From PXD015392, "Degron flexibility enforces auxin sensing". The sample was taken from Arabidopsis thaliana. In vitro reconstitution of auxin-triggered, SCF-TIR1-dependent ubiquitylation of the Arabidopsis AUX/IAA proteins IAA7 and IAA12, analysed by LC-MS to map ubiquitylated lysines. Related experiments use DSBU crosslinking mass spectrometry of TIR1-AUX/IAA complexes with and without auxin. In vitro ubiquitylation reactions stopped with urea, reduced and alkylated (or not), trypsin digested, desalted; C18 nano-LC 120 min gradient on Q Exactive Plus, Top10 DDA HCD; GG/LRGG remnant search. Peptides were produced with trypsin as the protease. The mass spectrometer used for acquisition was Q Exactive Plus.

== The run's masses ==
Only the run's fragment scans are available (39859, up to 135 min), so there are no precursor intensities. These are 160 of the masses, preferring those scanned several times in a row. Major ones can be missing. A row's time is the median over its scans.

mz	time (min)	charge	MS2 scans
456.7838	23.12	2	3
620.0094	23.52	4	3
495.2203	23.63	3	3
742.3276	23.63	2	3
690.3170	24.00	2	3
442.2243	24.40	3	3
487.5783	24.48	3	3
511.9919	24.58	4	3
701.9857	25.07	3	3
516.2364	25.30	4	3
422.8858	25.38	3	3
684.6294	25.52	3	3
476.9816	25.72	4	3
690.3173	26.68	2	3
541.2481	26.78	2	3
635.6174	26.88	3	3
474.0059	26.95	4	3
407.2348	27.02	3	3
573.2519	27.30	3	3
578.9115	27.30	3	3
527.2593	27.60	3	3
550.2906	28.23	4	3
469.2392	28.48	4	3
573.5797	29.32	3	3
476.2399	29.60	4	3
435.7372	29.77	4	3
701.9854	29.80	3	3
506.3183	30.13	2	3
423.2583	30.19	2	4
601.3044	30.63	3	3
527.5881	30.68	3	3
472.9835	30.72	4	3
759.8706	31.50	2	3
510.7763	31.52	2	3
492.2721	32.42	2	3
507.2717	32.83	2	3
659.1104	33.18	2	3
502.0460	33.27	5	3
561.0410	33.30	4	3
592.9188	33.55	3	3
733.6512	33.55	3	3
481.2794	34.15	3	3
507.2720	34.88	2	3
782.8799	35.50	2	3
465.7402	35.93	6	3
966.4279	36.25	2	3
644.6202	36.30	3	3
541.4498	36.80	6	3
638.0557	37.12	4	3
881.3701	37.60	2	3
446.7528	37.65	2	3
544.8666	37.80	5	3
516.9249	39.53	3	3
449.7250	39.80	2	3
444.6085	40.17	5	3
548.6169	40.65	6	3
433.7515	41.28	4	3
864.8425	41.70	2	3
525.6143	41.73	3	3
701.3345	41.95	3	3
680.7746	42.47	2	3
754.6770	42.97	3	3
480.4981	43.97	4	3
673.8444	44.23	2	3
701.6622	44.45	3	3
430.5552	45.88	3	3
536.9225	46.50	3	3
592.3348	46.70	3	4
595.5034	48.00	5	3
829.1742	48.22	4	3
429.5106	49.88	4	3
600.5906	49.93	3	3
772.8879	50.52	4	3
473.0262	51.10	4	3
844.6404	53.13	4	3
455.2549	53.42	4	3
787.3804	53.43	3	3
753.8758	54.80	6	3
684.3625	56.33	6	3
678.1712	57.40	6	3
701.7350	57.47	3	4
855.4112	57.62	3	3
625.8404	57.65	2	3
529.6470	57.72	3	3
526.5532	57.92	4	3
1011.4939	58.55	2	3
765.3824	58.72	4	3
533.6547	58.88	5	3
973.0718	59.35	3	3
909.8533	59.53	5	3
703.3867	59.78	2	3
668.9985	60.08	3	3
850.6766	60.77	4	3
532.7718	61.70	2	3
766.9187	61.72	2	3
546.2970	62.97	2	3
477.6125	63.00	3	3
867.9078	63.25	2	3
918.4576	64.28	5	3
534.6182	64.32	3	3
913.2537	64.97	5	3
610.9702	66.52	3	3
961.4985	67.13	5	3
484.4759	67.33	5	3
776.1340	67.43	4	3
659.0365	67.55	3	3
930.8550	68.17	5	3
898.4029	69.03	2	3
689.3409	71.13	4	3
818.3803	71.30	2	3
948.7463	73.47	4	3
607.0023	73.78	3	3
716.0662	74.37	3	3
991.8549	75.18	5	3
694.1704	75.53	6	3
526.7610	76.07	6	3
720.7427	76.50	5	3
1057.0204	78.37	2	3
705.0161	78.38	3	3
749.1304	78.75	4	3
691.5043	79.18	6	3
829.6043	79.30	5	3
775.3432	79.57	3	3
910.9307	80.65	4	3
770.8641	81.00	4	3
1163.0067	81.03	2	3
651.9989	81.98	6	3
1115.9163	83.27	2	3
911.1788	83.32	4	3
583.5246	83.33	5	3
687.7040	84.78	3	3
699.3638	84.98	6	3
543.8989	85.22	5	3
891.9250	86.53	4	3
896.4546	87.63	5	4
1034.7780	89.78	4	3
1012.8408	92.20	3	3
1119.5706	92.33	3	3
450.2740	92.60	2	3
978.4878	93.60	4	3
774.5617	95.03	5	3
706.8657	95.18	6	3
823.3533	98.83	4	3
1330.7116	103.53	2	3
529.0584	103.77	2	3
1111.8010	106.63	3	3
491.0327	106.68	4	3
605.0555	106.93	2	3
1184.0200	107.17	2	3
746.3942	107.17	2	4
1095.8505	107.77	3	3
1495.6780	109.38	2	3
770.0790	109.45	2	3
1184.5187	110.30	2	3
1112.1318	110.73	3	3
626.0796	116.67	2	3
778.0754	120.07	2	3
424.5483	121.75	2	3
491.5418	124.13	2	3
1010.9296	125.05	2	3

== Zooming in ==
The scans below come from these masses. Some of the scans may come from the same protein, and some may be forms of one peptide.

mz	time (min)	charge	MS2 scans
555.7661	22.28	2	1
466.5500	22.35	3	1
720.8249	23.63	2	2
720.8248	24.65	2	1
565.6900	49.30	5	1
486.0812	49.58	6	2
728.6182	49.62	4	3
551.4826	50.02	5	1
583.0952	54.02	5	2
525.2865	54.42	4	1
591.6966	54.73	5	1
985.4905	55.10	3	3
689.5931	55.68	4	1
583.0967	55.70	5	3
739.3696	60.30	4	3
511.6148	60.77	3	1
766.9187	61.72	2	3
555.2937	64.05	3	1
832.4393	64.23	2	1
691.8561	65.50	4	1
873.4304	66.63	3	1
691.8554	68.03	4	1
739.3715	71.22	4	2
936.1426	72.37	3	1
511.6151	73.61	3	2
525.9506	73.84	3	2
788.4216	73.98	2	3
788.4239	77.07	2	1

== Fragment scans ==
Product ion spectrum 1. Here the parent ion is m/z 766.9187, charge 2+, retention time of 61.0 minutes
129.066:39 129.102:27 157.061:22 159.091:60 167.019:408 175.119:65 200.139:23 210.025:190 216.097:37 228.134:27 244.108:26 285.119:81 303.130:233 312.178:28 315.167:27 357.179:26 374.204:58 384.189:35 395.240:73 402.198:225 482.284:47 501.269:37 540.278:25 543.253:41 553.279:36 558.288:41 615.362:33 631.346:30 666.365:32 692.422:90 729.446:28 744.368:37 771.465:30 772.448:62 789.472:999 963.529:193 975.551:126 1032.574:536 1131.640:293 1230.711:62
Matched peaks:
- 175.119: y1 +R
- 312.178: y2 +H
- 482.284: y4 +GL
- 692.422: y6 +PI
- 789.472: y7 +P
- 395.240: y7²⁺
- 975.551: y8 +W
- 1032.574: y9 +G
- 1131.640: y10 +V
- 1230.711: y11 +V
- 303.130: b3 +SSQ
- 402.198: b4 +V
- 501.269: b5 +V
- 558.288: b6 +G
- 744.368: b7 +W
- 772.448: y7-NH3
- 157.061: b2-H2O
- 285.119: b3-H2O
- 384.189: b4-H2O
- 540.278: b6-H2O
- 374.204: a4
- 200.139: int. QV-CO
- 216.097: int. SQ
- 228.134: int. QV
- 244.108: int. GW
- 315.167: int. SQV
- 615.362: int. PPIGLH
- 159.091: imm W
Putative peptide: SSQVVGWPPIGLHR
Assignment confidence: 99%
Not ruled out: none close
Source protein: Auxin-responsive protein IAA12 (IAA12, Q38830)

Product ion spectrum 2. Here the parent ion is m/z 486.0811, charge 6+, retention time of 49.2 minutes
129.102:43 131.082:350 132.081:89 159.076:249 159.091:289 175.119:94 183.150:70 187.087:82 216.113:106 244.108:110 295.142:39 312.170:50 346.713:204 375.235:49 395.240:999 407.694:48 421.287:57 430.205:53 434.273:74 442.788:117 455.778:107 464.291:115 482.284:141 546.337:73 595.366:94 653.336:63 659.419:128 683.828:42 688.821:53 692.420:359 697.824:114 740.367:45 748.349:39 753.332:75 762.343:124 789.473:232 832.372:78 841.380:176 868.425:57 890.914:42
Compared with scan 1, the neutral mass is about 1378.62 Da heavier. Recurring here: that scan's y1, y4, y6, y7 and y7²⁺.
Matched peaks:
- 175.119: y1 +R
- 482.284: y4 +GLH
- 595.366: y5 +I
- 692.420: y6 +P
- 346.713: y6²⁺
- 789.473: y7 +P
- 395.240: y7²⁺
- 159.076: b2 +SA
- 841.380: b17²⁺
- 890.914: b18²⁺ +V
- 832.372: b17-H2O²⁺
- 131.082: a2
- 216.113: int. GW-CO
- 244.108: int. GW
- 653.336: int. PPRSSQ
- 159.091: imm W
Putative peptide: SAESSSHQGASPPRSSQVVGWPPIGLHR
Assignment confidence: 90%
Not ruled out: none close
Source protein: Auxin-responsive protein IAA12 (IAA12, Q38830)

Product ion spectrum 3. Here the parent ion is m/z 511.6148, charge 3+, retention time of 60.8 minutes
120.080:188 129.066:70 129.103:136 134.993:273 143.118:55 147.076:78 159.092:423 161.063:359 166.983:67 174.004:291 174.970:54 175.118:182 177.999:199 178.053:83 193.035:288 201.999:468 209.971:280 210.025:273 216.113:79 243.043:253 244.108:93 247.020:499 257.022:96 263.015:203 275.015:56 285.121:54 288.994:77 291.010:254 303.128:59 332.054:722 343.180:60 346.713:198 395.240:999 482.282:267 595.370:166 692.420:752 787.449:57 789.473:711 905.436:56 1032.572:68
Same neutral mass as scan 1, in a different charge state and at about the same time. Recurring here: scan 1's b3, y1, y4, y6, y7, y7²⁺ and y9.
Matched peaks:
- 175.118: y1 +R
- 482.282: y4 +GLH
- 595.370: y5 +I
- 692.420: y6 +P
- 346.713: y6²⁺
- 789.473: y7 +P
- 395.240: y7²⁺
- 1032.572: y9 +GW
- 303.128: b3 +SSQ
- 285.121: b3-H2O
- 147.076: a2
- 216.113: int. GW-CO
- 244.108: int. GW
- 159.092: imm W
Putative peptide: SSQVVGWPPIGLHR
Assignment confidence: 99%
Not ruled out: none close
Source protein: Auxin-responsive protein IAA12 (IAA12, Q38830)

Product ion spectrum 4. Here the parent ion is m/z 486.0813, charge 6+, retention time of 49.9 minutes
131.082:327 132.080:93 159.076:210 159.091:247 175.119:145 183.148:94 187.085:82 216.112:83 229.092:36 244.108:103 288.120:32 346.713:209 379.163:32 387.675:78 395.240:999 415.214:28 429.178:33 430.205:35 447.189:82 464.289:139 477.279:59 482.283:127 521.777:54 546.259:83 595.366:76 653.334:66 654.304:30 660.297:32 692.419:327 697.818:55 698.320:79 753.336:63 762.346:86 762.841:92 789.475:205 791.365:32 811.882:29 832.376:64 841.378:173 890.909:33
The same precursor as scan 2. Recurring here: scan 2's b18²⁺, y1, y4, y5, y6, y6²⁺, y7 and y7²⁺.
Matched peaks:
- 175.119: y1 +R
- 482.283: y4 +GLH
- 595.366: y5 +I
- 692.419: y6 +P
- 346.713: y6²⁺
- 789.475: y7 +P
- 395.240: y7²⁺
- 159.076: b2 +SA
- 288.120: b3 +E
- 841.378: b17²⁺
- 890.909: b18²⁺ +V
- 832.376: b17-H2O²⁺
- 131.082: a2
- 216.112: int. GW-CO
- 244.108: int. GW
- 653.334: int. PPRSSQ
- 159.091: imm W
Putative peptide: SAESSSHQGASPPRSSQVVGWPPIGLHR
Assignment confidence: 90%
Not ruled out: none close
Source protein: Auxin-responsive protein IAA12 (IAA12, Q38830)

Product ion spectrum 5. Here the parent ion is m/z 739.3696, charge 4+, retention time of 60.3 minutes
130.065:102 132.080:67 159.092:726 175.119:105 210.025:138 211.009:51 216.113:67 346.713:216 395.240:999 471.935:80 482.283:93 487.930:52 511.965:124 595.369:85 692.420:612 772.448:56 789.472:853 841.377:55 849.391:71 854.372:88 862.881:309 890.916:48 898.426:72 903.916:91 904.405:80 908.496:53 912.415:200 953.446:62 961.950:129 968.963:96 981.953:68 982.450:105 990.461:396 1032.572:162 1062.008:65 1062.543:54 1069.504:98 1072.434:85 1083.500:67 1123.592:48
Matched peaks:
- 175.119: y1 +R
- 482.283: y4 +GLH
- 595.369: y5 +I
- 692.420: y6 +P
- 346.713: y6²⁺
- 789.472: y7 +P
- 395.240: y7²⁺
- 1032.572: y9 +GW
- 1072.434: b11
- 862.881: b17²⁺
- 912.415: b18²⁺ +V
- 961.950: b19²⁺ +V
- 990.461: b20²⁺ +G
- 1083.500: b21²⁺ +W
- 772.448: y7-NH3
- 854.372: b17-NH3²⁺
- 953.446: b19-NH3²⁺
- 981.953: b20-NH3²⁺
- 159.092: imm W
- 982.450: b20-NH3²⁺ 13C
Putative peptide: [Carbamyl]-SAESSSHQGASPPRSSQVVGWPPIGLHR
Assignment confidence: 35%
Not ruled out: other (confidence 65%)
Source protein: Auxin-responsive protein IAA12 (IAA12, Q38830), if the peptide is right

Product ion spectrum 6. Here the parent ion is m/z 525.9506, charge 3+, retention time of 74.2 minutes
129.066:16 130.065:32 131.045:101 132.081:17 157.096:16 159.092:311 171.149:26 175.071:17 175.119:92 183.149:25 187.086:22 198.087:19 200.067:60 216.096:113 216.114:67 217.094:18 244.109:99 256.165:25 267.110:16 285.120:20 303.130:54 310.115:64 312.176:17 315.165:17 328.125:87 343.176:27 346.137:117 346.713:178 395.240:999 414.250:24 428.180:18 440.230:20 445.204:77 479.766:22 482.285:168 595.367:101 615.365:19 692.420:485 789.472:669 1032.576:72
Relative to scan 1, the neutral mass is about 43.01 Da heavier. The peaks in common include that scan's y1, y2, y4, y6, y7, y7²⁺ and y9. Moved by the same mass: scan 1's b3 to 346.137, b4 to 445.204.
Matched peaks:
- 175.119: y1 +R
- 312.176: y2 +H
- 482.285: y4 +GL
- 595.367: y5 +I
- 692.420: y6 +P
- 346.713: y6²⁺
- 789.472: y7 +P
- 395.240: y7²⁺
- 1032.576: y9 +GW
- 131.045: b1 +[Carbamyl]-S
- 346.137: b3 +SQ
- 445.204: b4 +V
- 479.766: y8-NH3²⁺
- 200.067: b2-H2O
- 328.125: b3-H2O
- 428.180: b4-NH3
- 157.096: int. VG
- 198.087: int. SQ-H2O
- 216.096: int. SQ
- 216.114: int. GW-CO
- 244.109: int. GW
- 256.165: int. VVG
- 315.165: int. SQV
- 343.176: int. VGW
- 440.230: int. VGWP
- 615.365: int. PPIGLH
- 159.092: imm W
Putative peptide: [Carbamyl]-SSQVVGWPPIGLHR
Assignment confidence: 85%
Not ruled out: other (confidence 15%)
Source protein: Auxin-responsive protein IAA12 (IAA12, Q38830)

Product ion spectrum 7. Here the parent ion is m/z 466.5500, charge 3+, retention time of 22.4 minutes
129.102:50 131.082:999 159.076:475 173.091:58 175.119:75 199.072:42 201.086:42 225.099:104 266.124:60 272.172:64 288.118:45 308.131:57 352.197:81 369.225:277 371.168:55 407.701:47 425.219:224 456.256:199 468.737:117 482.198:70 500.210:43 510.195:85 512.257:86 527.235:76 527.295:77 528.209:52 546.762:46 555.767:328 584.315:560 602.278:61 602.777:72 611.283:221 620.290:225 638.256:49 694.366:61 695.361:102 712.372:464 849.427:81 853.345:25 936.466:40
Compared with scan 4, the neutral mass is about 1513.82 Da lighter. Recurring here: scan 4's b2, b3 and y1.
Matched peaks:
- 175.119: y1 +R
- 272.172: y2 +P
- 369.225: y3 +P
- 456.256: y4 +S
- 527.295: y5 +A
- 584.315: y6 +G
- 712.372: y7 +Q
- 849.427: y8 +H
- 425.219: y8²⁺
- 936.466: y9 +S
- 468.737: y9²⁺
- 512.257: y10²⁺ +S
- 555.767: y11²⁺ +S
- 620.290: y12²⁺ +E
- 159.076: b2 +SA
- 288.118: b3 +E
- 352.197: y3-NH3
- 694.366: y7-H2O
- 546.762: y11-H2O²⁺
- 611.283: y12-H2O²⁺
- 853.345: b9-H2O
- 131.082: a2
- 173.091: int. AE-CO
- 201.086: int. AE
- 225.099: int. SH
- 266.124: int. HQ
Putative peptide: SAESSSHQGASPPR
Assignment confidence: 99%
Not ruled out: none close
Source protein: Auxin-responsive protein IAA12 (IAA12, Q38830)

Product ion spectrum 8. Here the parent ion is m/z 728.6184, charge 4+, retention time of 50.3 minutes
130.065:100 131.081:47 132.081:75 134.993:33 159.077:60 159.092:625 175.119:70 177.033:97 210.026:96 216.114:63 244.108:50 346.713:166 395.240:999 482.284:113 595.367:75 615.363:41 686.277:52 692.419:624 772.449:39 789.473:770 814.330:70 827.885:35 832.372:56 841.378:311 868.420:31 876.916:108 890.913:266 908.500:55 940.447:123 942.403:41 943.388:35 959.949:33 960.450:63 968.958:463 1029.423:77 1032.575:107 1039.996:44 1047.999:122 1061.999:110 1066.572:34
The same neutral mass as scan 4, at another charge and at about the same time. Shared peaks include that scan's b18²⁺, y1, y4, y5, y6, y6²⁺, y7 and y7²⁺.
Matched peaks:
- 175.119: y1 +R
- 482.284: y4 +GLH
- 595.367: y5 +I
- 692.419: y6 +P
- 346.713: y6²⁺
- 789.473: y7 +P
- 395.240: y7²⁺
- 1032.575: y9 +GW
- 159.077: b2 +SA
- 686.277: b7
- 814.330: b8 +Q
- 1029.423: b11 +GAS
- 841.378: b17²⁺
- 890.913: b18²⁺ +V
- 940.447: b19²⁺ +V
- 968.958: b20²⁺ +G
- 1061.999: b21²⁺ +W
- 772.449: y7-NH3
- 832.372: b17-H2O²⁺
- 959.949: b20-H2O²⁺
- 960.450: b20-NH3²⁺
- 131.081: a2
- 216.114: int. GW-CO
- 244.108: int. GW
- 615.363: int. PPIGLH
- 159.092: imm W
Putative peptide: SAESSSHQGASPPRSSQVVGWPPIGLHR
Assignment confidence: 99%
Not ruled out: none close
Source protein: Auxin-responsive protein IAA12 (IAA12, Q38830)

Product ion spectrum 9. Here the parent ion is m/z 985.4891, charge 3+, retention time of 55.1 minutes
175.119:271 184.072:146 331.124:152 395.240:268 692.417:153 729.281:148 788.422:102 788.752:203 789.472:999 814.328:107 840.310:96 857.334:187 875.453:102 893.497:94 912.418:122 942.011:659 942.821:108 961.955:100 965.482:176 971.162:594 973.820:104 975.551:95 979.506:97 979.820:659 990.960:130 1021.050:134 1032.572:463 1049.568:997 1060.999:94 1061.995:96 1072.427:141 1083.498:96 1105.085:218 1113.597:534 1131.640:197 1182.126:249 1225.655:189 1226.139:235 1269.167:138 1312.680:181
Compared with scan 8, the neutral mass is about 43.00 Da heavier. The peaks in common include scan 8's y1, y6, y7, y7²⁺ and y9. Moved by the same mass, divided by the ion's charge: scan 8's b7 to 729.281, b8 to 857.334, b11 to 1072.427, b18²⁺ to 912.418, b19²⁺ to 961.955.
Matched peaks:
- 175.119: y1 +R
- 692.417: y6
- 789.472: y7 +P
- 395.240: y7²⁺
- 975.551: y8 +W
- 1032.572: y9 +G
- 1131.640: y10 +V
- 893.497: y16²⁺
- 1021.050: y19²⁺ +ASP
- 1049.568: y20²⁺ +G
- 1113.597: y21²⁺ +Q
- 1182.126: y22²⁺ +H
- 1269.167: y24²⁺ +SS
- 1312.680: y25²⁺ +S
- 875.453: y25³⁺
- 331.124: b3 +[Carbamyl]-SAE
- 729.281: b7
- 857.334: b8 +Q
- 1072.427: b11 +GAS
- 912.418: b18²⁺
- 961.955: b19²⁺ +V
- 1083.498: b21²⁺ +GW
- 1105.085: y21-NH3²⁺
- 184.072: b2-H2O
- 840.310: b8-NH3
- 979.820: p-NH3³⁺
Putative peptide: [Carbamyl]-SAESSSHQGASPPRSSQVVGWPPIGLHR
Assignment confidence: 90%
Not ruled out: none close
Source protein: Auxin-responsive protein IAA12 (IAA12, Q38830)

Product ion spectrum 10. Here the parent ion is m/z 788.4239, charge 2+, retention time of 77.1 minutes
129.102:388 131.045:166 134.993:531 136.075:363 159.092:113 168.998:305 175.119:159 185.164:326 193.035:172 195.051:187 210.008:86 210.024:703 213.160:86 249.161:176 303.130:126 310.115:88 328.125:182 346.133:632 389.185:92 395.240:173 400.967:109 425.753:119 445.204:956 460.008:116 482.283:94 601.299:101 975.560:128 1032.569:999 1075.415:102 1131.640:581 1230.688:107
The same neutral mass as scan 6, at another charge, but 3 min later. Recurring here: that scan's b1, b3, b4, y1, y4, y7²⁺ and y9.
Matched peaks:
- 175.119: y1 +R
- 482.283: y4 +GLH
- 395.240: y7²⁺ +PPI
- 975.560: y8 +W
- 1032.569: y9 +G
- 1131.640: y10 +V
- 131.045: b1 +[Carbamyl]-S
- 346.133: b3 +SQ
- 445.204: b4 +V
- 601.299: b6 +VG
- 328.125: b3-H2O
- 159.092: imm W
Putative peptide: [Carbamyl]-SSQVVGWPPIGLHR
Assignment confidence: 85%
Not ruled out: other (confidence 15%)
Source protein: Auxin-responsive protein IAA12 (IAA12, Q38830)

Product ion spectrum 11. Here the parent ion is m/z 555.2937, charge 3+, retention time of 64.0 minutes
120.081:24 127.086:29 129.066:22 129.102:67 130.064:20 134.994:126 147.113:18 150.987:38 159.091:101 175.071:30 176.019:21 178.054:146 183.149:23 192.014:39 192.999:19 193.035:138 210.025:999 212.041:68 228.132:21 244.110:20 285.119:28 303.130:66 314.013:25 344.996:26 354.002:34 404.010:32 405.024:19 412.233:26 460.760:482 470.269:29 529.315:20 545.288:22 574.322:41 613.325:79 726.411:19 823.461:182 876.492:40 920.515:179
Compared with scan 1, this peptide measures about 131.04 Da heavier. The peaks in common include that scan's b3. Shifted by that mass, divided by the ion's charge: scan 1's y4 to 613.325 (y5 here), y6 to 823.461 (y7 here), y7 to 920.515 (y8 here), y7²⁺ to 460.760 (y8²⁺ here).
Matched peaks:
- 613.325: y5
- 726.411: y6 +I
- 823.461: y7 +P
- 412.233: y7²⁺
- 920.515: y8 +P
- 460.760: y8²⁺
- 175.071: b2 +SS
- 303.130: b3 +Q
- 545.288: y9-NH3²⁺
- 285.119: b3-H2O
- 159.091: imm W
Putative peptide: SSQVVGWPPIGLHRM
Assignment confidence: 90%
Not ruled out: none close
Source protein: Auxin-responsive protein IAA12 (IAA12, Q38830)

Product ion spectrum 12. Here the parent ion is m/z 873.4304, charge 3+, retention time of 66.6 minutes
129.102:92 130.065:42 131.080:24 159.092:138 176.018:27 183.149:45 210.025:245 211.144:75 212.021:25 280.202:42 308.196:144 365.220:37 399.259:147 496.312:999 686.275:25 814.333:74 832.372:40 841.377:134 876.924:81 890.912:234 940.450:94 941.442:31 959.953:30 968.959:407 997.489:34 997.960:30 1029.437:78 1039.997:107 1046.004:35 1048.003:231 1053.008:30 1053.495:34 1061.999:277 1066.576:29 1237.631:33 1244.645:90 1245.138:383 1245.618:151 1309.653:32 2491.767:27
Against scan 4, this peptide measures about 293.17 Da lighter. Shared peaks include that scan's b17²⁺ and b18²⁺. Shifted by that mass: that scan's y7 to 496.312 (y5 here).
Matched peaks:
- 399.259: y4
- 496.312: y5 +P
- 686.275: b7
- 814.333: b8 +Q
- 1029.437: b11 +GAS
- 841.377: b17²⁺
- 890.912: b18²⁺ +V
- 940.450: b19²⁺ +V
- 968.959: b20²⁺ +G
- 1061.999: b21²⁺ +W
- 832.372: b17-H2O²⁺
- 959.953: b20-H2O²⁺
- 1053.008: b21-H2O²⁺
- 1053.495: b21-NH3²⁺
- 131.080: a2
- 1309.653: p²⁺
- 183.149: int. PI-CO
- 211.144: int. PI
- 308.196: int. PPI
- 365.220: int. PPIG
- 159.092: imm W
Putative peptide: SAESSSHQGASPPRSSQVVGWPPIGL
Assignment confidence: 90%
Not ruled out: none close
Source protein: Auxin-responsive protein IAA12 (IAA12, Q38830)

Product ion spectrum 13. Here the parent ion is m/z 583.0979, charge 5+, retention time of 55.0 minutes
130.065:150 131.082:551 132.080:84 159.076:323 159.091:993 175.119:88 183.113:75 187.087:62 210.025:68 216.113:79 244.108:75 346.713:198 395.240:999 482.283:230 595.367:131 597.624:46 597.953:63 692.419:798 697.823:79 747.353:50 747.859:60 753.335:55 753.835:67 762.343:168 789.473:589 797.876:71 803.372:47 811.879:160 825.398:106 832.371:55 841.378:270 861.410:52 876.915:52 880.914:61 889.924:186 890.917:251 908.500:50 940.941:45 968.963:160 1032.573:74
Same neutral mass as scan 8, at another charge, but 5 min later. Recurring here: scan 8's y1, y4, y5, y6, y6²⁺, y7, y7²⁺ and y9.
Matched peaks:
- 175.119: y1 +R
- 482.283: y4 +GLH
- 595.367: y5 +I
- 692.419: y6 +P
- 346.713: y6²⁺
- 789.473: y7 +P
- 395.240: y7²⁺
- 1032.573: y9 +GW
- 159.076: b2 +SA
- 841.378: b17²⁺
- 890.917: b18²⁺ +V
- 968.963: b20²⁺ +VG
- 832.371: b17-H2O²⁺
- 131.082: a2
- 216.113: int. GW-CO
- 244.108: int. GW
- 159.091: imm W
Putative peptide: SAESSSHQGASPPRSSQVVGWPPIGLHR
Assignment confidence: 90%
Not ruled out: none close
Source protein: Auxin-responsive protein IAA12 (IAA12, Q38830)

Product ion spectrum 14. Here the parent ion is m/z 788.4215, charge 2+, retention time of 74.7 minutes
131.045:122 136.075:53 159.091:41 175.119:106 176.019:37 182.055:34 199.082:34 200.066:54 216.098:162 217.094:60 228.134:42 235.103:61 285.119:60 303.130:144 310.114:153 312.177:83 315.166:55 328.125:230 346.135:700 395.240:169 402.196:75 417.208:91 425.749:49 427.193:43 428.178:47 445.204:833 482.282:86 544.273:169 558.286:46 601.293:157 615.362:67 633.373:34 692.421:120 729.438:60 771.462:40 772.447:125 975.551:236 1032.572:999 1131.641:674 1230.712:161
The same neutral mass as scan 6, at another charge and at about the same time. The peaks in common include scan 6's b3, b4, y1, y2, y4, y6, y7²⁺ and y9.
Matched peaks:
- 175.119: y1 +R
- 312.177: y2 +H
- 482.282: y4 +GL
- 692.421: y6 +PI
- 395.240: y7²⁺ +P
- 975.551: y8 +W
- 1032.572: y9 +G
- 1131.641: y10 +V
- 1230.712: y11 +V
- 131.045: b1 +[Carbamyl]-S
- 346.135: b3 +SQ
- 445.204: b4 +V
- 544.273: b5 +V
- 601.293: b6 +G
- 772.447: y7-NH3
- 200.066: b2-H2O
- 328.125: b3-H2O
- 427.193: b4-H2O
- 428.178: b4-NH3
- 417.208: a4
- 216.098: int. SQ
- 228.134: int. QV
- 315.166: int. SQV
- 615.362: int. PPIGLH
- 159.091: imm W
Putative peptide: [Carbamyl]-SSQVVGWPPIGLHR
Assignment confidence: 90%
Not ruled out: none close
Source protein: Auxin-responsive protein IAA12 (IAA12, Q38830)

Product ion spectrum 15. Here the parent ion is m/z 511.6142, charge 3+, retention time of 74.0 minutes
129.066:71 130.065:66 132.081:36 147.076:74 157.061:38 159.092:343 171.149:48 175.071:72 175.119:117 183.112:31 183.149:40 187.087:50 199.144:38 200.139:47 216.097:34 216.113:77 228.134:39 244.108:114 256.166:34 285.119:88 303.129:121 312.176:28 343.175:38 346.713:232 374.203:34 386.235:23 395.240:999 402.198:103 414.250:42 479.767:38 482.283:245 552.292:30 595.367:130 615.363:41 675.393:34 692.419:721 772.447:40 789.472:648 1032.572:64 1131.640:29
Same precursor as scan 3, but 13 min later. Shared peaks include that scan's y1, y4, y5, y6, y6²⁺, y7, y7²⁺ and y9.
Matched peaks:
- 175.119: y1 +R
- 312.176: y2 +H
- 482.283: y4 +GL
- 595.367: y5 +I
- 692.419: y6 +P
- 346.713: y6²⁺
- 789.472: y7 +P
- 395.240: y7²⁺
- 1032.572: y9 +GW
- 1131.640: y10 +V
- 175.071: b2 +SS
- 303.129: b3 +Q
- 402.198: b4 +V
- 675.393: y6-NH3
- 772.447: y7-NH3
- 479.767: y8-NH3²⁺
- 157.061: b2-H2O
- 285.119: b3-H2O
- 147.076: a2
- 374.203: a4
- 171.149: int. VV-CO
- 199.144: int. VV
- 200.139: int. QV-CO
- 216.097: int. SQ
- 216.113: int. GW-CO
- 228.134: int. QV
- 244.108: int. GW
- 256.166: int. VVG
- 343.175: int. VGW
- 615.363: int. PPIGLH
- 159.092: imm W
Putative peptide: SSQVVGWPPIGLHR
Assignment confidence: 99%
Not ruled out: none close
Source protein: Auxin-responsive protein IAA12 (IAA12, Q38830)

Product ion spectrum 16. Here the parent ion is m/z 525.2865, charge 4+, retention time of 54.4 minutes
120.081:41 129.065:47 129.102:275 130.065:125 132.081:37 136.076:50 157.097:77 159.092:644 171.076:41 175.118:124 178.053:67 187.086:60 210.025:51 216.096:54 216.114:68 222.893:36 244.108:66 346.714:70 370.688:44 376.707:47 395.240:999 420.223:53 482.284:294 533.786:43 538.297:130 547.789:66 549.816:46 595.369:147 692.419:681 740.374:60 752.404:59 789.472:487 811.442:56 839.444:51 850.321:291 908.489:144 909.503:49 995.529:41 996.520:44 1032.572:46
Compared with scan 1, the neutral mass is about 565.29 Da heavier. Shared peaks include scan 1's y1, y4, y6, y7, y7²⁺ and y9.
Matched peaks:
- 175.118: y1 +R
- 482.284: y4 +GLH
- 595.369: y5 +I
- 692.419: y6 +P
- 346.714: y6²⁺
- 789.472: y7 +P
- 395.240: y7²⁺
- 1032.572: y9 +GW
- 129.065: b2 +GA
- 216.096: b3 +S
- 740.374: b8
- 370.688: b8²⁺
- 533.786: b11²⁺ +QVV
- 129.102: int. VG-CO
- 157.097: int. VG
- 216.114: int. GW-CO
- 244.108: int. GW
- 159.092: imm W
Putative peptide: GASPPRSSQVVGWPPIGLHR
Assignment confidence: 90%
Not ruled out: none close
Source protein: Auxin-responsive protein IAA12 (IAA12, Q38830)

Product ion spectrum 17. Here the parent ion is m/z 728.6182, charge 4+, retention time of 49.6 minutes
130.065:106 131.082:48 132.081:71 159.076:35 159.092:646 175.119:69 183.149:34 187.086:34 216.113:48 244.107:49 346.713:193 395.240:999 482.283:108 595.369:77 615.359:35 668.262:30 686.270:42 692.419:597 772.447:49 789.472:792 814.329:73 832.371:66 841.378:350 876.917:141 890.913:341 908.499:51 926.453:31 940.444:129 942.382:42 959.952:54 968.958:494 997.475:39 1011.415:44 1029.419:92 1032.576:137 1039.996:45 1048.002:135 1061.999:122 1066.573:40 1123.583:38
The same neutral mass as scan 4, in a different charge state and at about the same time. Shared peaks include that scan's b18²⁺, y1, y4, y5, y6, y6²⁺, y7 and y7²⁺.
Matched peaks:
- 175.119: y1 +R
- 482.283: y4 +GLH
- 595.369: y5 +I
- 692.419: y6 +P
- 346.713: y6²⁺
- 789.472: y7 +P
- 395.240: y7²⁺
- 1032.576: y9 +GW
- 159.076: b2 +SA
- 686.270: b7
- 814.329: b8 +Q
- 942.382: b10 +GA
- 1029.419: b11 +S
- 841.378: b17²⁺
- 890.913: b18²⁺ +V
- 940.444: b19²⁺ +V
- 968.958: b20²⁺ +G
- 1061.999: b21²⁺ +W
- 772.447: y7-NH3
- 668.262: b7-H2O
- 1011.415: b11-H2O
- 832.371: b17-H2O²⁺
- 959.952: b20-H2O²⁺
- 131.082: a2
- 216.113: int. GW-CO
- 244.107: int. GW
- 615.359: int. PPIGLH
- 159.092: imm W
Putative peptide: SAESSSHQGASPPRSSQVVGWPPIGLHR
Assignment confidence: 99%
Not ruled out: none close
Source protein: Auxin-responsive protein IAA12 (IAA12, Q38830)

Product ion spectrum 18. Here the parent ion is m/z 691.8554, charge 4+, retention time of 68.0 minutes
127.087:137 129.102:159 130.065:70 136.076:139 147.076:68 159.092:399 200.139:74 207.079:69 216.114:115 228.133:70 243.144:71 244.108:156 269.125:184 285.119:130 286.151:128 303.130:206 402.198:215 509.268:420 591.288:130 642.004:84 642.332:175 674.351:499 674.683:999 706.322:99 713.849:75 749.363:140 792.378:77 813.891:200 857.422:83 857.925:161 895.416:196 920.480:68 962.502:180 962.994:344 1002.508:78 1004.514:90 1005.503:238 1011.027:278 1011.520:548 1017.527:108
Compared with scan 11, this peptide measures about 1100.53 Da heavier. Recurring here: scan 11's b3. Moved by the same mass, divided by the ion's charge: scan 11's y7²⁺ to 962.502 (y17²⁺ here), y8²⁺ to 1011.027 (y18²⁺ here).
Matched peaks:
- 591.288: y5
- 706.322: y6 +N[Deamidated]
- 1005.503: y9 +SLV
- 857.422: y15²⁺
- 962.502: y17²⁺ +PI
- 642.004: y17³⁺
- 1011.027: y18²⁺ +P
- 674.351: y18³⁺
- 303.130: b3 +SSQ
- 402.198: b4 +V
- 129.102: y1-H2O
- 1002.508: y18-NH3²⁺
- 285.119: b3-H2O
- 920.480: b9-H2O
- 147.076: a2
- 159.092: imm W
- 674.683: y18³⁺ 13C
- 857.925: y15²⁺ 13C
- 1011.520: y18²⁺ 13C
Putative peptide: SSQVVGWPPIGLHRMNSLVN[Deamidated]NQAMK
Assignment confidence: 75%
Not ruled out: SSQVVGWPPIGLHRMNSLVNN[Deamidated]QAMK (confidence 10%); other (confidence 15%)
These differ only in where the modification sits.
Source protein: Auxin-responsive protein IAA12 (IAA12, Q38830)

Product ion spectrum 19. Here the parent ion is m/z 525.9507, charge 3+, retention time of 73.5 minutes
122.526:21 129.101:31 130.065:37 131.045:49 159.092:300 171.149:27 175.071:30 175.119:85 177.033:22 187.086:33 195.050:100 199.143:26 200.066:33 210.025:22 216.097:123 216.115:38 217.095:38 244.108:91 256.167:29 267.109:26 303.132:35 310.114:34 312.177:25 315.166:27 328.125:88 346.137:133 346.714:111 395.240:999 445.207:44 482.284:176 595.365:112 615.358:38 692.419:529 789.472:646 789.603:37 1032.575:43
The same precursor as scan 6. Shared peaks include that scan's y2, y4, y5, y6, y6²⁺, y7, y7²⁺ and y9.
Matched peaks:
- 175.119: y1 +R
- 312.177: y2 +H
- 482.284: y4 +GL
- 595.365: y5 +I
- 692.419: y6 +P
- 346.714: y6²⁺
- 789.472: y7 +P
- 395.240: y7²⁺
- 1032.575: y9 +GW
- 131.045: b1 +[Carbamyl]-S
- 346.137: b3 +SQ
- 445.207: b4 +V
- 200.066: b2-H2O
- 328.125: b3-H2O
- 171.149: int. VV-CO
- 199.143: int. VV
- 216.097: int. SQ
- 216.115: int. GW-CO
- 244.108: int. GW
- 256.167: int. VVG
- 315.166: int. SQV
- 615.358: int. PPIGLH
- 159.092: imm W
Putative peptide: [Carbamyl]-SSQVVGWPPIGLHR
Assignment confidence: 90%
Not ruled out: none close
Source protein: Auxin-responsive protein IAA12 (IAA12, Q38830)

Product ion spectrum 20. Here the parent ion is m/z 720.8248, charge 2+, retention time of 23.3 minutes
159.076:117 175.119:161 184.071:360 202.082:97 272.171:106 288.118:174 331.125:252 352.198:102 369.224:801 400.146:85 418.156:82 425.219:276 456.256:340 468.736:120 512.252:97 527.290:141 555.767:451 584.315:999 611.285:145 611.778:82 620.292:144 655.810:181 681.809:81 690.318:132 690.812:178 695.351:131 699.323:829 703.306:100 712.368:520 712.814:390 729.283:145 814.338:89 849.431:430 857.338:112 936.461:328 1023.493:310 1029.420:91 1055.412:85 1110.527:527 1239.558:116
Compared with scan 7, the neutral mass is about 43.01 Da heavier. Shared peaks include that scan's y7, y8, y8²⁺, y9, y9²⁺, y10²⁺, y11²⁺ and y12²⁺. Moved by the same mass: that scan's b2 to 202.082, b3 to 331.125.
Matched peaks:
- 175.119: y1 +R
- 272.171: y2 +P
- 369.224: y3 +P
- 456.256: y4 +S
- 527.290: y5 +A
- 584.315: y6 +G
- 712.368: y7 +Q
- 849.431: y8 +H
- 425.219: y8²⁺
- 936.461: y9 +S
- 468.736: y9²⁺
- 1023.493: y10 +S
- 512.252: y10²⁺
- 1110.527: y11 +S
- 555.767: y11²⁺
- 620.292: y12²⁺ +E
- 655.810: y13²⁺ +A
- 202.082: b2 +[Carbamyl]-SA
- 331.125: b3 +E
- 418.156: b4 +S
- 729.283: b7 +SSH
- 857.338: b8 +Q
- 352.198: y3-NH3
- 695.351: y7-NH3
- 611.285: y12-H2O²⁺
- 611.778: y12-NH3²⁺
- 184.071: b2-H2O
- 400.146: b4-H2O
- 159.076: int. AS
- 288.118: int. AES
Putative peptide: [Carbamyl]-SAESSSHQGASPPR
Assignment confidence: 90%
Not ruled out: none close
Source protein: Auxin-responsive protein IAA12 (IAA12, Q38830)

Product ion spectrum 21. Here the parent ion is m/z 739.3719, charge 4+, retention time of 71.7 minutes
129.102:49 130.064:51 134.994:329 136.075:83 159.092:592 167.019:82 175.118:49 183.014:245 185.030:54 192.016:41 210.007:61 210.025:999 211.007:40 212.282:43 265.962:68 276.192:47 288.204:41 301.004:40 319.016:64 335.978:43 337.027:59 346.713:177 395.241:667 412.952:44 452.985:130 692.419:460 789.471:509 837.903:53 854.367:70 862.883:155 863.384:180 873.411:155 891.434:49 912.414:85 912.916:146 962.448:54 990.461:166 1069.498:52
Matched peaks:
- 175.118: y1 +R
- 692.419: y6
- 346.713: y6²⁺
- 789.471: y7 +P
- 395.241: y7²⁺
- 862.883: b17²⁺
- 912.414: b18²⁺ +V
- 990.461: b20²⁺ +VG
- 854.367: b17-NH3²⁺
- 159.092: imm W
- 863.384: b17²⁺ 13C
- 912.916: b18²⁺ 13C
Putative peptide: [Carbamyl]-SAESSSHQGASPPRSSQVVGWPPIGLHR
Assignment confidence: 30%
Not ruled out: other (confidence 70%)
Source protein: Auxin-responsive protein IAA12 (IAA12, Q38830), if the peptide is right

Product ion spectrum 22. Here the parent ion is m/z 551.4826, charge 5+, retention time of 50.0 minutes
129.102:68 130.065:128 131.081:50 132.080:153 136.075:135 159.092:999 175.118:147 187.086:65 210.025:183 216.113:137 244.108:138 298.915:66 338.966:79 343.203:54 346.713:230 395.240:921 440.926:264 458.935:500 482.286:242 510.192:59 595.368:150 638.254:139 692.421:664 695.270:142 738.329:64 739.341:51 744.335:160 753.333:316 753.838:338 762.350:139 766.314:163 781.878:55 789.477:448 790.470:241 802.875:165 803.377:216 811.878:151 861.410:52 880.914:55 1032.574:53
Relative to scan 2, the neutral mass is about 158.07 Da lighter. The peaks in common include scan 2's y1, y4, y5, y6, y6²⁺, y7 and y7²⁺. Moved by the same mass, divided by the ion's charge: scan 2's b17²⁺ to 762.350 (b15²⁺ here), b18²⁺ to 811.878 (b16²⁺ here).
Matched peaks:
- 175.118: y1 +R
- 482.286: y4 +GLH
- 595.368: y5 +I
- 692.421: y6 +P
- 346.713: y6²⁺
- 789.477: y7 +P
- 395.240: y7²⁺
- 1032.574: y9 +GW
- 762.350: b15²⁺
- 811.878: b16²⁺ +V
- 861.410: b17²⁺ +V
- 510.192: b5-H2O
- 638.254: b6-H2O
- 695.270: b7-H2O
- 766.314: b8-H2O
- 753.333: b15-H2O²⁺
- 753.838: b15-NH3²⁺
- 802.875: b16-H2O²⁺
- 803.377: b16-NH3²⁺
- 880.914: b18-H2O²⁺
- 216.113: int. GW-CO
- 244.108: int. GW
- 159.092: imm W
Putative peptide: ESSSHQGASPPRSSQVVGWPPIGLHR
Assignment confidence: 90%
Not ruled out: none close
Source protein: Auxin-responsive protein IAA12 (IAA12, Q38830)

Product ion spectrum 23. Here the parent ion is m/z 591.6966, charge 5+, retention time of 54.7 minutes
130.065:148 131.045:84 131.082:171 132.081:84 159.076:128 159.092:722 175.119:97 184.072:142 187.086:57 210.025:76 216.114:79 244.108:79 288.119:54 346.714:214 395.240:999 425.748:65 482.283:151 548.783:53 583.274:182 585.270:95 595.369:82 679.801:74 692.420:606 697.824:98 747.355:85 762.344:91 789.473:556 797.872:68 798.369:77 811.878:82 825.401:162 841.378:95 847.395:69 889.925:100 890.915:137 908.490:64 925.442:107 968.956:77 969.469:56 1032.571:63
Same neutral mass and time as scan 9, whose y6, y7, y7²⁺ and y9 are here too. So it is probably the same peptide, though this scan can't settle it alone.
Matched peaks: none made
Putative peptide: unknown

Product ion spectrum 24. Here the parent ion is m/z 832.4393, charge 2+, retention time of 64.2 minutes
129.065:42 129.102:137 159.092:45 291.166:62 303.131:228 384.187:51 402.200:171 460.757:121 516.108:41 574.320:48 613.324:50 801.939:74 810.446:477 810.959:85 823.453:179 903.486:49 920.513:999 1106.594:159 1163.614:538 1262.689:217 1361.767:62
The same neutral mass as scan 11, at another charge and at about the same time. The peaks in common include that scan's b3, y5, y7, y8 and y8²⁺.
Matched peaks:
- 613.324: y5
- 823.453: y7 +PI
- 920.513: y8 +P
- 460.757: y8²⁺
- 1106.594: y9 +W
- 1163.614: y10 +G
- 1262.689: y11 +V
- 1361.767: y12 +V
- 303.131: b3 +SSQ
- 402.200: b4 +V
- 903.486: y8-NH3
- 384.187: b4-H2O
- 159.092: imm W
Putative peptide: SSQVVGWPPIGLHRM
Assignment confidence: 99%
Not ruled out: none close
Source protein: Auxin-responsive protein IAA12 (IAA12, Q38830)

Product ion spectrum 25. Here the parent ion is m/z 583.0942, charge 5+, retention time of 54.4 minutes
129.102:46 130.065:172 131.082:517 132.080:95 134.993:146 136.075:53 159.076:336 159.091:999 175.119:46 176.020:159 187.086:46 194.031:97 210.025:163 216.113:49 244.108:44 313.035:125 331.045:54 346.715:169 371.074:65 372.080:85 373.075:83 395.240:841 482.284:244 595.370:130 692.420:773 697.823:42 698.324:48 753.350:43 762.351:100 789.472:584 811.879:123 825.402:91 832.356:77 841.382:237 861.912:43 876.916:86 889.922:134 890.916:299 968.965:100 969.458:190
The same neutral mass as scan 2, at another charge, but 5 min later. Shared peaks include scan 2's b18²⁺, y1, y4, y5, y6, y6²⁺, y7 and y7²⁺.
Matched peaks:
- 175.119: y1 +R
- 482.284: y4 +GLH
- 595.370: y5 +I
- 692.420: y6 +P
- 346.715: y6²⁺
- 789.472: y7 +P
- 395.240: y7²⁺
- 159.076: b2 +SA
- 841.382: b17²⁺
- 890.916: b18²⁺ +V
- 968.965: b20²⁺ +VG
- 131.082: a2
- 216.113: int. GW-CO
- 244.108: int. GW
- 159.091: imm W
- 969.458: b20²⁺ 13C
Putative peptide: SAESSSHQGASPPRSSQVVGWPPIGLHR
Assignment confidence: 90%
Not ruled out: none close
Source protein: Auxin-responsive protein IAA12 (IAA12, Q38830)

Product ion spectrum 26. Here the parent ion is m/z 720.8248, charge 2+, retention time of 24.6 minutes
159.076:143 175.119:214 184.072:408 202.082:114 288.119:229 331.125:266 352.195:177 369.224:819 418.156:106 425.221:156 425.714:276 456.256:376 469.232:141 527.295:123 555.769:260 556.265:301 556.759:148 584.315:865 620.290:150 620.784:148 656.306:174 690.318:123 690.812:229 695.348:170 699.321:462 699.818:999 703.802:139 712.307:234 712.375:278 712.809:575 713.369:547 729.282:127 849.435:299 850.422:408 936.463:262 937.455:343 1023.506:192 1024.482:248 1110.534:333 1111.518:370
The same precursor as scan 20. Shared peaks include that scan's y7, y8, y8²⁺, y9, y10, y11, y11²⁺ and y12²⁺.
Matched peaks:
- 175.119: y1 +R
- 369.224: y3 +PP
- 456.256: y4 +S
- 527.295: y5 +A
- 584.315: y6 +G
- 712.375: y7 +Q
- 849.435: y8 +H
- 425.221: y8²⁺
- 936.463: y9 +S
- 1023.506: y10 +S
- 1110.534: y11 +S
- 555.769: y11²⁺
- 620.290: y12²⁺ +E
- 202.082: b2 +[Carbamyl]-SA
- 331.125: b3 +E
- 418.156: b4 +S
- 729.282: b7 +SSH
- 352.195: y3-NH3
- 695.348: y7-NH3
- 184.072: b2-H2O
- 712.307: p-NH3²⁺
- 159.076: int. AS
- 288.119: int. AES
- 556.265: y11²⁺ 13C
Putative peptide: [Carbamyl]-SAESSSHQGASPPR
Assignment confidence: 90%
Not ruled out: none close
Source protein: Auxin-responsive protein IAA12 (IAA12, Q38830)

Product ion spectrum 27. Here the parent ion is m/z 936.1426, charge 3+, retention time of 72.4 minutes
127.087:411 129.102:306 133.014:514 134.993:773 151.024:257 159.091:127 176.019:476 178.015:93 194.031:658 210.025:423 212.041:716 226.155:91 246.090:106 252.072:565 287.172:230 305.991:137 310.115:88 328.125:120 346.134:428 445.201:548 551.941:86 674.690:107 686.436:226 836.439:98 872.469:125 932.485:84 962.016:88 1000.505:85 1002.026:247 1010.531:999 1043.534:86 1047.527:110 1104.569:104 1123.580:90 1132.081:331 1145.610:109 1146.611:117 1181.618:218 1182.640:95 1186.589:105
Matched peaks:
- 962.016: y17²⁺
- 1010.531: y18²⁺ +P
- 1132.081: y20²⁺ +GW
- 1181.618: y21²⁺ +V
- 346.134: b3 +[Carbamyl]-SSQ
- 445.201: b4 +V
- 1002.026: b18²⁺
- 129.102: y1-H2O
- 1123.580: y20-NH3²⁺
- 328.125: b3-H2O
- 836.439: b15-NH3²⁺
- 159.091: imm W
Putative peptide: [Carbamyl]-SSQVVGWPPIGLHRMNSLVNNQAMK
Assignment confidence: 35%
Not ruled out: other (confidence 65%)
Source protein: Auxin-responsive protein IAA12 (IAA12, Q38830), if the peptide is right

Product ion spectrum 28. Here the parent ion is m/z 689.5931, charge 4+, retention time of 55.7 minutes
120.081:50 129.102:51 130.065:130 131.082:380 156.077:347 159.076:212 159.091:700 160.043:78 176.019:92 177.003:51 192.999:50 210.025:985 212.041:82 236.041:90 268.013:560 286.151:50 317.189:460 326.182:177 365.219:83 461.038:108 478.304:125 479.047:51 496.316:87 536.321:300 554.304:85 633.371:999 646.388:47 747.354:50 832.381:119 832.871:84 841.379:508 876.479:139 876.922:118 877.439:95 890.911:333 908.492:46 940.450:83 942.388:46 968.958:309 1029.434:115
Compared with scan 12, the neutral mass is about 137.07 Da heavier. The peaks in common include scan 12's b17²⁺, b18²⁺, b19²⁺ and b20²⁺. Shifted by that mass: that scan's y4 to 536.321 (y5 here), y5 to 633.371 (y6 here).
Matched peaks:
- 156.077: y1 +H
- 326.182: y3 +GL
- 536.321: y5 +PI
- 633.371: y6 +P
- 317.189: y6²⁺
- 876.479: y8 +GW
- 159.076: b2 +SA
- 942.388: b10
- 841.379: b17²⁺
- 890.911: b18²⁺ +V
- 940.450: b19²⁺ +V
- 968.958: b20²⁺ +G
- 832.381: b17-H2O²⁺
- 832.871: b17-NH3²⁺
- 131.082: a2
- 365.219: int. PPIG
- 478.304: int. PPIGL
- 159.091: imm W
Putative peptide: SAESSSHQGASPPRSSQVVGWPPIGLH
Assignment confidence: 90%
Not ruled out: none close
Source protein: Auxin-responsive protein IAA12 (IAA12, Q38830)

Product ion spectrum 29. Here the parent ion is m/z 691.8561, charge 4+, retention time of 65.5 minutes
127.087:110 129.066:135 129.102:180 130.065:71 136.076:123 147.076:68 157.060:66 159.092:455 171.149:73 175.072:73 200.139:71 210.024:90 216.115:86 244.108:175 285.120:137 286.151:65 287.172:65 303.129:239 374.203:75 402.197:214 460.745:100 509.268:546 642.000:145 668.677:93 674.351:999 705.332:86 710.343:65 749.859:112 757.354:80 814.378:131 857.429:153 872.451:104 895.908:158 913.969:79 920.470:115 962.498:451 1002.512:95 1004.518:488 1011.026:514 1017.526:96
Relative to scan 24, this peptide measures about 1100.53 Da heavier. Shared peaks include scan 24's b3 and b4. Moved by the same mass, divided by the ion's charge: that scan's y8²⁺ to 1011.026 (y18²⁺ here).
Matched peaks:
- 705.332: y6
- 1004.518: y9 +SLV
- 857.429: y15²⁺
- 913.969: y16²⁺ +I
- 962.498: y17²⁺ +P
- 642.000: y17³⁺
- 1011.026: y18²⁺ +P
- 674.351: y18³⁺
- 175.072: b2 +SS
- 303.129: b3 +Q
- 402.197: b4 +V
- 129.102: y1-H2O
- 1002.512: y18-NH3²⁺
- 157.060: b2-H2O
- 285.120: b3-H2O
- 920.470: b9-H2O
- 147.076: a2
- 374.203: a4
- 216.115: int. GW-CO
- 244.108: int. GW
- 159.092: imm W
Putative peptide: SSQVVGWPPIGLHRMN[Deamidated]SLVNNQAMK
Assignment confidence: 80%
Not ruled out: other (confidence 20%)
Source protein: Auxin-responsive protein IAA12 (IAA12, Q38830), if the peptide is right

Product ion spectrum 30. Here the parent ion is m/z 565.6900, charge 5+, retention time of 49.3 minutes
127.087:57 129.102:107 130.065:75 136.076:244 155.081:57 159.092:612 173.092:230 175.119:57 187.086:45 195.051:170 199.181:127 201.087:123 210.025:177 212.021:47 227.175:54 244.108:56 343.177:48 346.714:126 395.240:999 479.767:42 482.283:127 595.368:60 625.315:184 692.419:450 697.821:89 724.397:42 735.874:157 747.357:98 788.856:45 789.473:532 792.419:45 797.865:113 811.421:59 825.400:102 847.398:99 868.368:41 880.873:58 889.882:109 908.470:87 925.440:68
Compared with scan 22, the neutral mass is about 71.04 Da heavier. Shared peaks include that scan's y1, y4, y5, y6, y6²⁺, y7 and y7²⁺. Moved by the same mass, divided by the ion's charge: that scan's b15²⁺ to 797.865 (b16²⁺ here), b16²⁺ to 847.398 (b17²⁺ here).
Matched peaks:
- 175.119: y1 +R
- 482.283: y4 +GLH
- 595.368: y5 +I
- 692.419: y6 +P
- 346.714: y6²⁺
- 789.473: y7 +P
- 395.240: y7²⁺
- 201.087: b2 +AE
- 797.865: b16²⁺
- 847.398: b17²⁺ +V
- 925.440: b19²⁺ +VG
- 479.767: y8-NH3²⁺
- 788.856: b16-H2O²⁺
- 173.092: a2
- 244.108: int. GW
- 343.177: int. VGW
- 159.092: imm W
Putative peptide: AESSSHQGASPPRSSQVVGWPPIGLHR
Assignment confidence: 90%
Not ruled out: none close
Source protein: Auxin-responsive protein IAA12 (IAA12, Q38830)

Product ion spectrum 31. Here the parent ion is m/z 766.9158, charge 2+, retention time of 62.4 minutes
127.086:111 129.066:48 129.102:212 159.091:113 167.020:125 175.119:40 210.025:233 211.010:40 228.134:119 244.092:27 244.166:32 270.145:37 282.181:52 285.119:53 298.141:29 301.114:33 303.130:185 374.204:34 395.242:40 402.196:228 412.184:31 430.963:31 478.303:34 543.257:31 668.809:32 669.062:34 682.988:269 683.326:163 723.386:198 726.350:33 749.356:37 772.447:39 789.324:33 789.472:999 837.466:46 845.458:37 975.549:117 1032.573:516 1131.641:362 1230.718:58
Same neutral mass as scan 15, at another charge, but 12 min earlier. Shared peaks include scan 15's b3, b4, y1, y7, y7²⁺, y9 and y10.
Matched peaks:
- 175.119: y1 +R
- 789.472: y7
- 395.242: y7²⁺
- 975.549: y8 +W
- 1032.573: y9 +G
- 1131.641: y10 +V
- 1230.718: y11 +V
- 303.130: b3 +SSQ
- 402.196: b4 +V
- 772.447: y7-NH3
- 285.119: b3-H2O
- 726.350: b7-H2O
- 374.204: a4
- 228.134: int. QV
- 478.303: int. PPIGL
- 159.091: imm W
Putative peptide: SSQVVGWPPIGLHR
Assignment confidence: 90%
Not ruled out: none close
Source protein: Auxin-responsive protein IAA12 (IAA12, Q38830)

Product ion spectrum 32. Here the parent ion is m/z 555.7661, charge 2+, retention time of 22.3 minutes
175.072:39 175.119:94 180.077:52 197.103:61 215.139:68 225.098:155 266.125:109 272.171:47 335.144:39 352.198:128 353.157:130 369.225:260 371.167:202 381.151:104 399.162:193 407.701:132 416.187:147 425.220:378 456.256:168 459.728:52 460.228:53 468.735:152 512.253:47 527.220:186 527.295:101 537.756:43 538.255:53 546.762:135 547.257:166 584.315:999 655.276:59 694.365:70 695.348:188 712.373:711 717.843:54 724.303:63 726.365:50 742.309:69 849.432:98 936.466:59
Relative to scan 7, this peptide measures about 287.11 Da lighter. The peaks in common include that scan's y5, y6, y7, y8, y8²⁺, y9, y9²⁺ and y10²⁺.
Matched peaks:
- 175.119: y1 +R
- 272.171: y2 +P
- 369.225: y3 +P
- 456.256: y4 +S
- 527.295: y5 +A
- 584.315: y6 +G
- 712.373: y7 +Q
- 849.432: y8 +H
- 425.220: y8²⁺
- 936.466: y9 +S
- 468.735: y9²⁺
- 512.253: y10²⁺ +S
- 175.072: b2 +SS
- 399.162: b4 +SH
- 527.220: b5 +Q
- 655.276: b7 +GA
- 742.309: b8 +S
- 352.198: y3-NH3
- 694.365: y7-H2O
- 695.348: y7-NH3
- 459.728: y9-H2O²⁺
- 381.151: b4-H2O
- 724.303: b8-H2O
- 371.167: a4
- 546.762: p-H2O²⁺
- 547.257: p-NH3²⁺
- 197.103: int. SH-CO
- 225.098: int. SH
- 266.125: int. HQ
- 335.144: int. SHQ-H2O
- 353.157: int. SHQ
- 460.228: y9-H2O²⁺ 13C
Putative peptide: SSSHQGASPPR
Assignment confidence: 99%
Not ruled out: none close
Source protein: Auxin-responsive protein IAA12 (IAA12, Q38830)

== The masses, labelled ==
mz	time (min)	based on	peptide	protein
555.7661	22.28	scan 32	SSSHQGASPPR	IAA12
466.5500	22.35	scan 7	SAESSSHQGASPPR	IAA12
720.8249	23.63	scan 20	[Carbamyl]-SAESSSHQGASPPR	IAA12
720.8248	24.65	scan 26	[Carbamyl]-SAESSSHQGASPPR	IAA12
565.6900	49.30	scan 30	AESSSHQGASPPRSSQVVGWPPIGLHR	IAA12
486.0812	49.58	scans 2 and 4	SAESSSHQGASPPRSSQVVGWPPIGLHR	IAA12
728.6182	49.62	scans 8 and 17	SAESSSHQGASPPRSSQVVGWPPIGLHR	IAA12
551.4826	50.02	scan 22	ESSSHQGASPPRSSQVVGWPPIGLHR	IAA12
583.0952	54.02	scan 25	SAESSSHQGASPPRSSQVVGWPPIGLHR	IAA12
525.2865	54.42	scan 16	GASPPRSSQVVGWPPIGLHR	IAA12
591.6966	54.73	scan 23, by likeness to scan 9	[Carbamyl]-SAESSSHQGASPPRSSQVVGWPPIGLHR	IAA12
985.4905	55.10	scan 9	[Carbamyl]-SAESSSHQGASPPRSSQVVGWPPIGLHR	IAA12
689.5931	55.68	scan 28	SAESSSHQGASPPRSSQVVGWPPIGLH	IAA12
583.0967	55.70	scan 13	SAESSSHQGASPPRSSQVVGWPPIGLHR	IAA12
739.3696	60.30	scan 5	[Carbamyl]-SAESSSHQGASPPRSSQVVGWPPIGLHR (only a guess)	IAA12, if the peptide is right
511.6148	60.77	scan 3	SSQVVGWPPIGLHR	IAA12
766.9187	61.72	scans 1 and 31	SSQVVGWPPIGLHR	IAA12
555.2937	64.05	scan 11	SSQVVGWPPIGLHRM	IAA12
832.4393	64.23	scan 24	SSQVVGWPPIGLHRM	IAA12
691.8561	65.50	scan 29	SSQVVGWPPIGLHRMN[Deamidated]SLVNNQAMK (uncertain)	IAA12, if the peptide is right
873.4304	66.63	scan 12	SAESSSHQGASPPRSSQVVGWPPIGL	IAA12
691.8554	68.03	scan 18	SSQVVGWPPIGLHRMNSLVN[Deamidated]NQAMK (site uncertain)	IAA12
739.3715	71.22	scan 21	[Carbamyl]-SAESSSHQGASPPRSSQVVGWPPIGLHR (only a guess)	IAA12, if the peptide is right
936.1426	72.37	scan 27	[Carbamyl]-SSQVVGWPPIGLHRMNSLVNNQAMK (only a guess)	IAA12, if the peptide is right
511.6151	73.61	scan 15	SSQVVGWPPIGLHR	IAA12
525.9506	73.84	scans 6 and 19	[Carbamyl]-SSQVVGWPPIGLHR	IAA12
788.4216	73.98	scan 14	[Carbamyl]-SSQVVGWPPIGLHR	IAA12
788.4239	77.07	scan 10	[Carbamyl]-SSQVVGWPPIGLHR	IAA12

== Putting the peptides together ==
- Scans 1, 2, 3, 4, 6, 7, 8, 9, 10, 11, 12, 13, 14, 15, 16, 17, 18, 19, 20, 22, 24, 25, 26, 28, 30, 31 and 32: 11 peptides of Auxin-responsive protein IAA12 (IAA12, Q38830). These scans cover residues 53-91 of its 239 residues. Scans 5, 21, 27 and 29 may belong here too.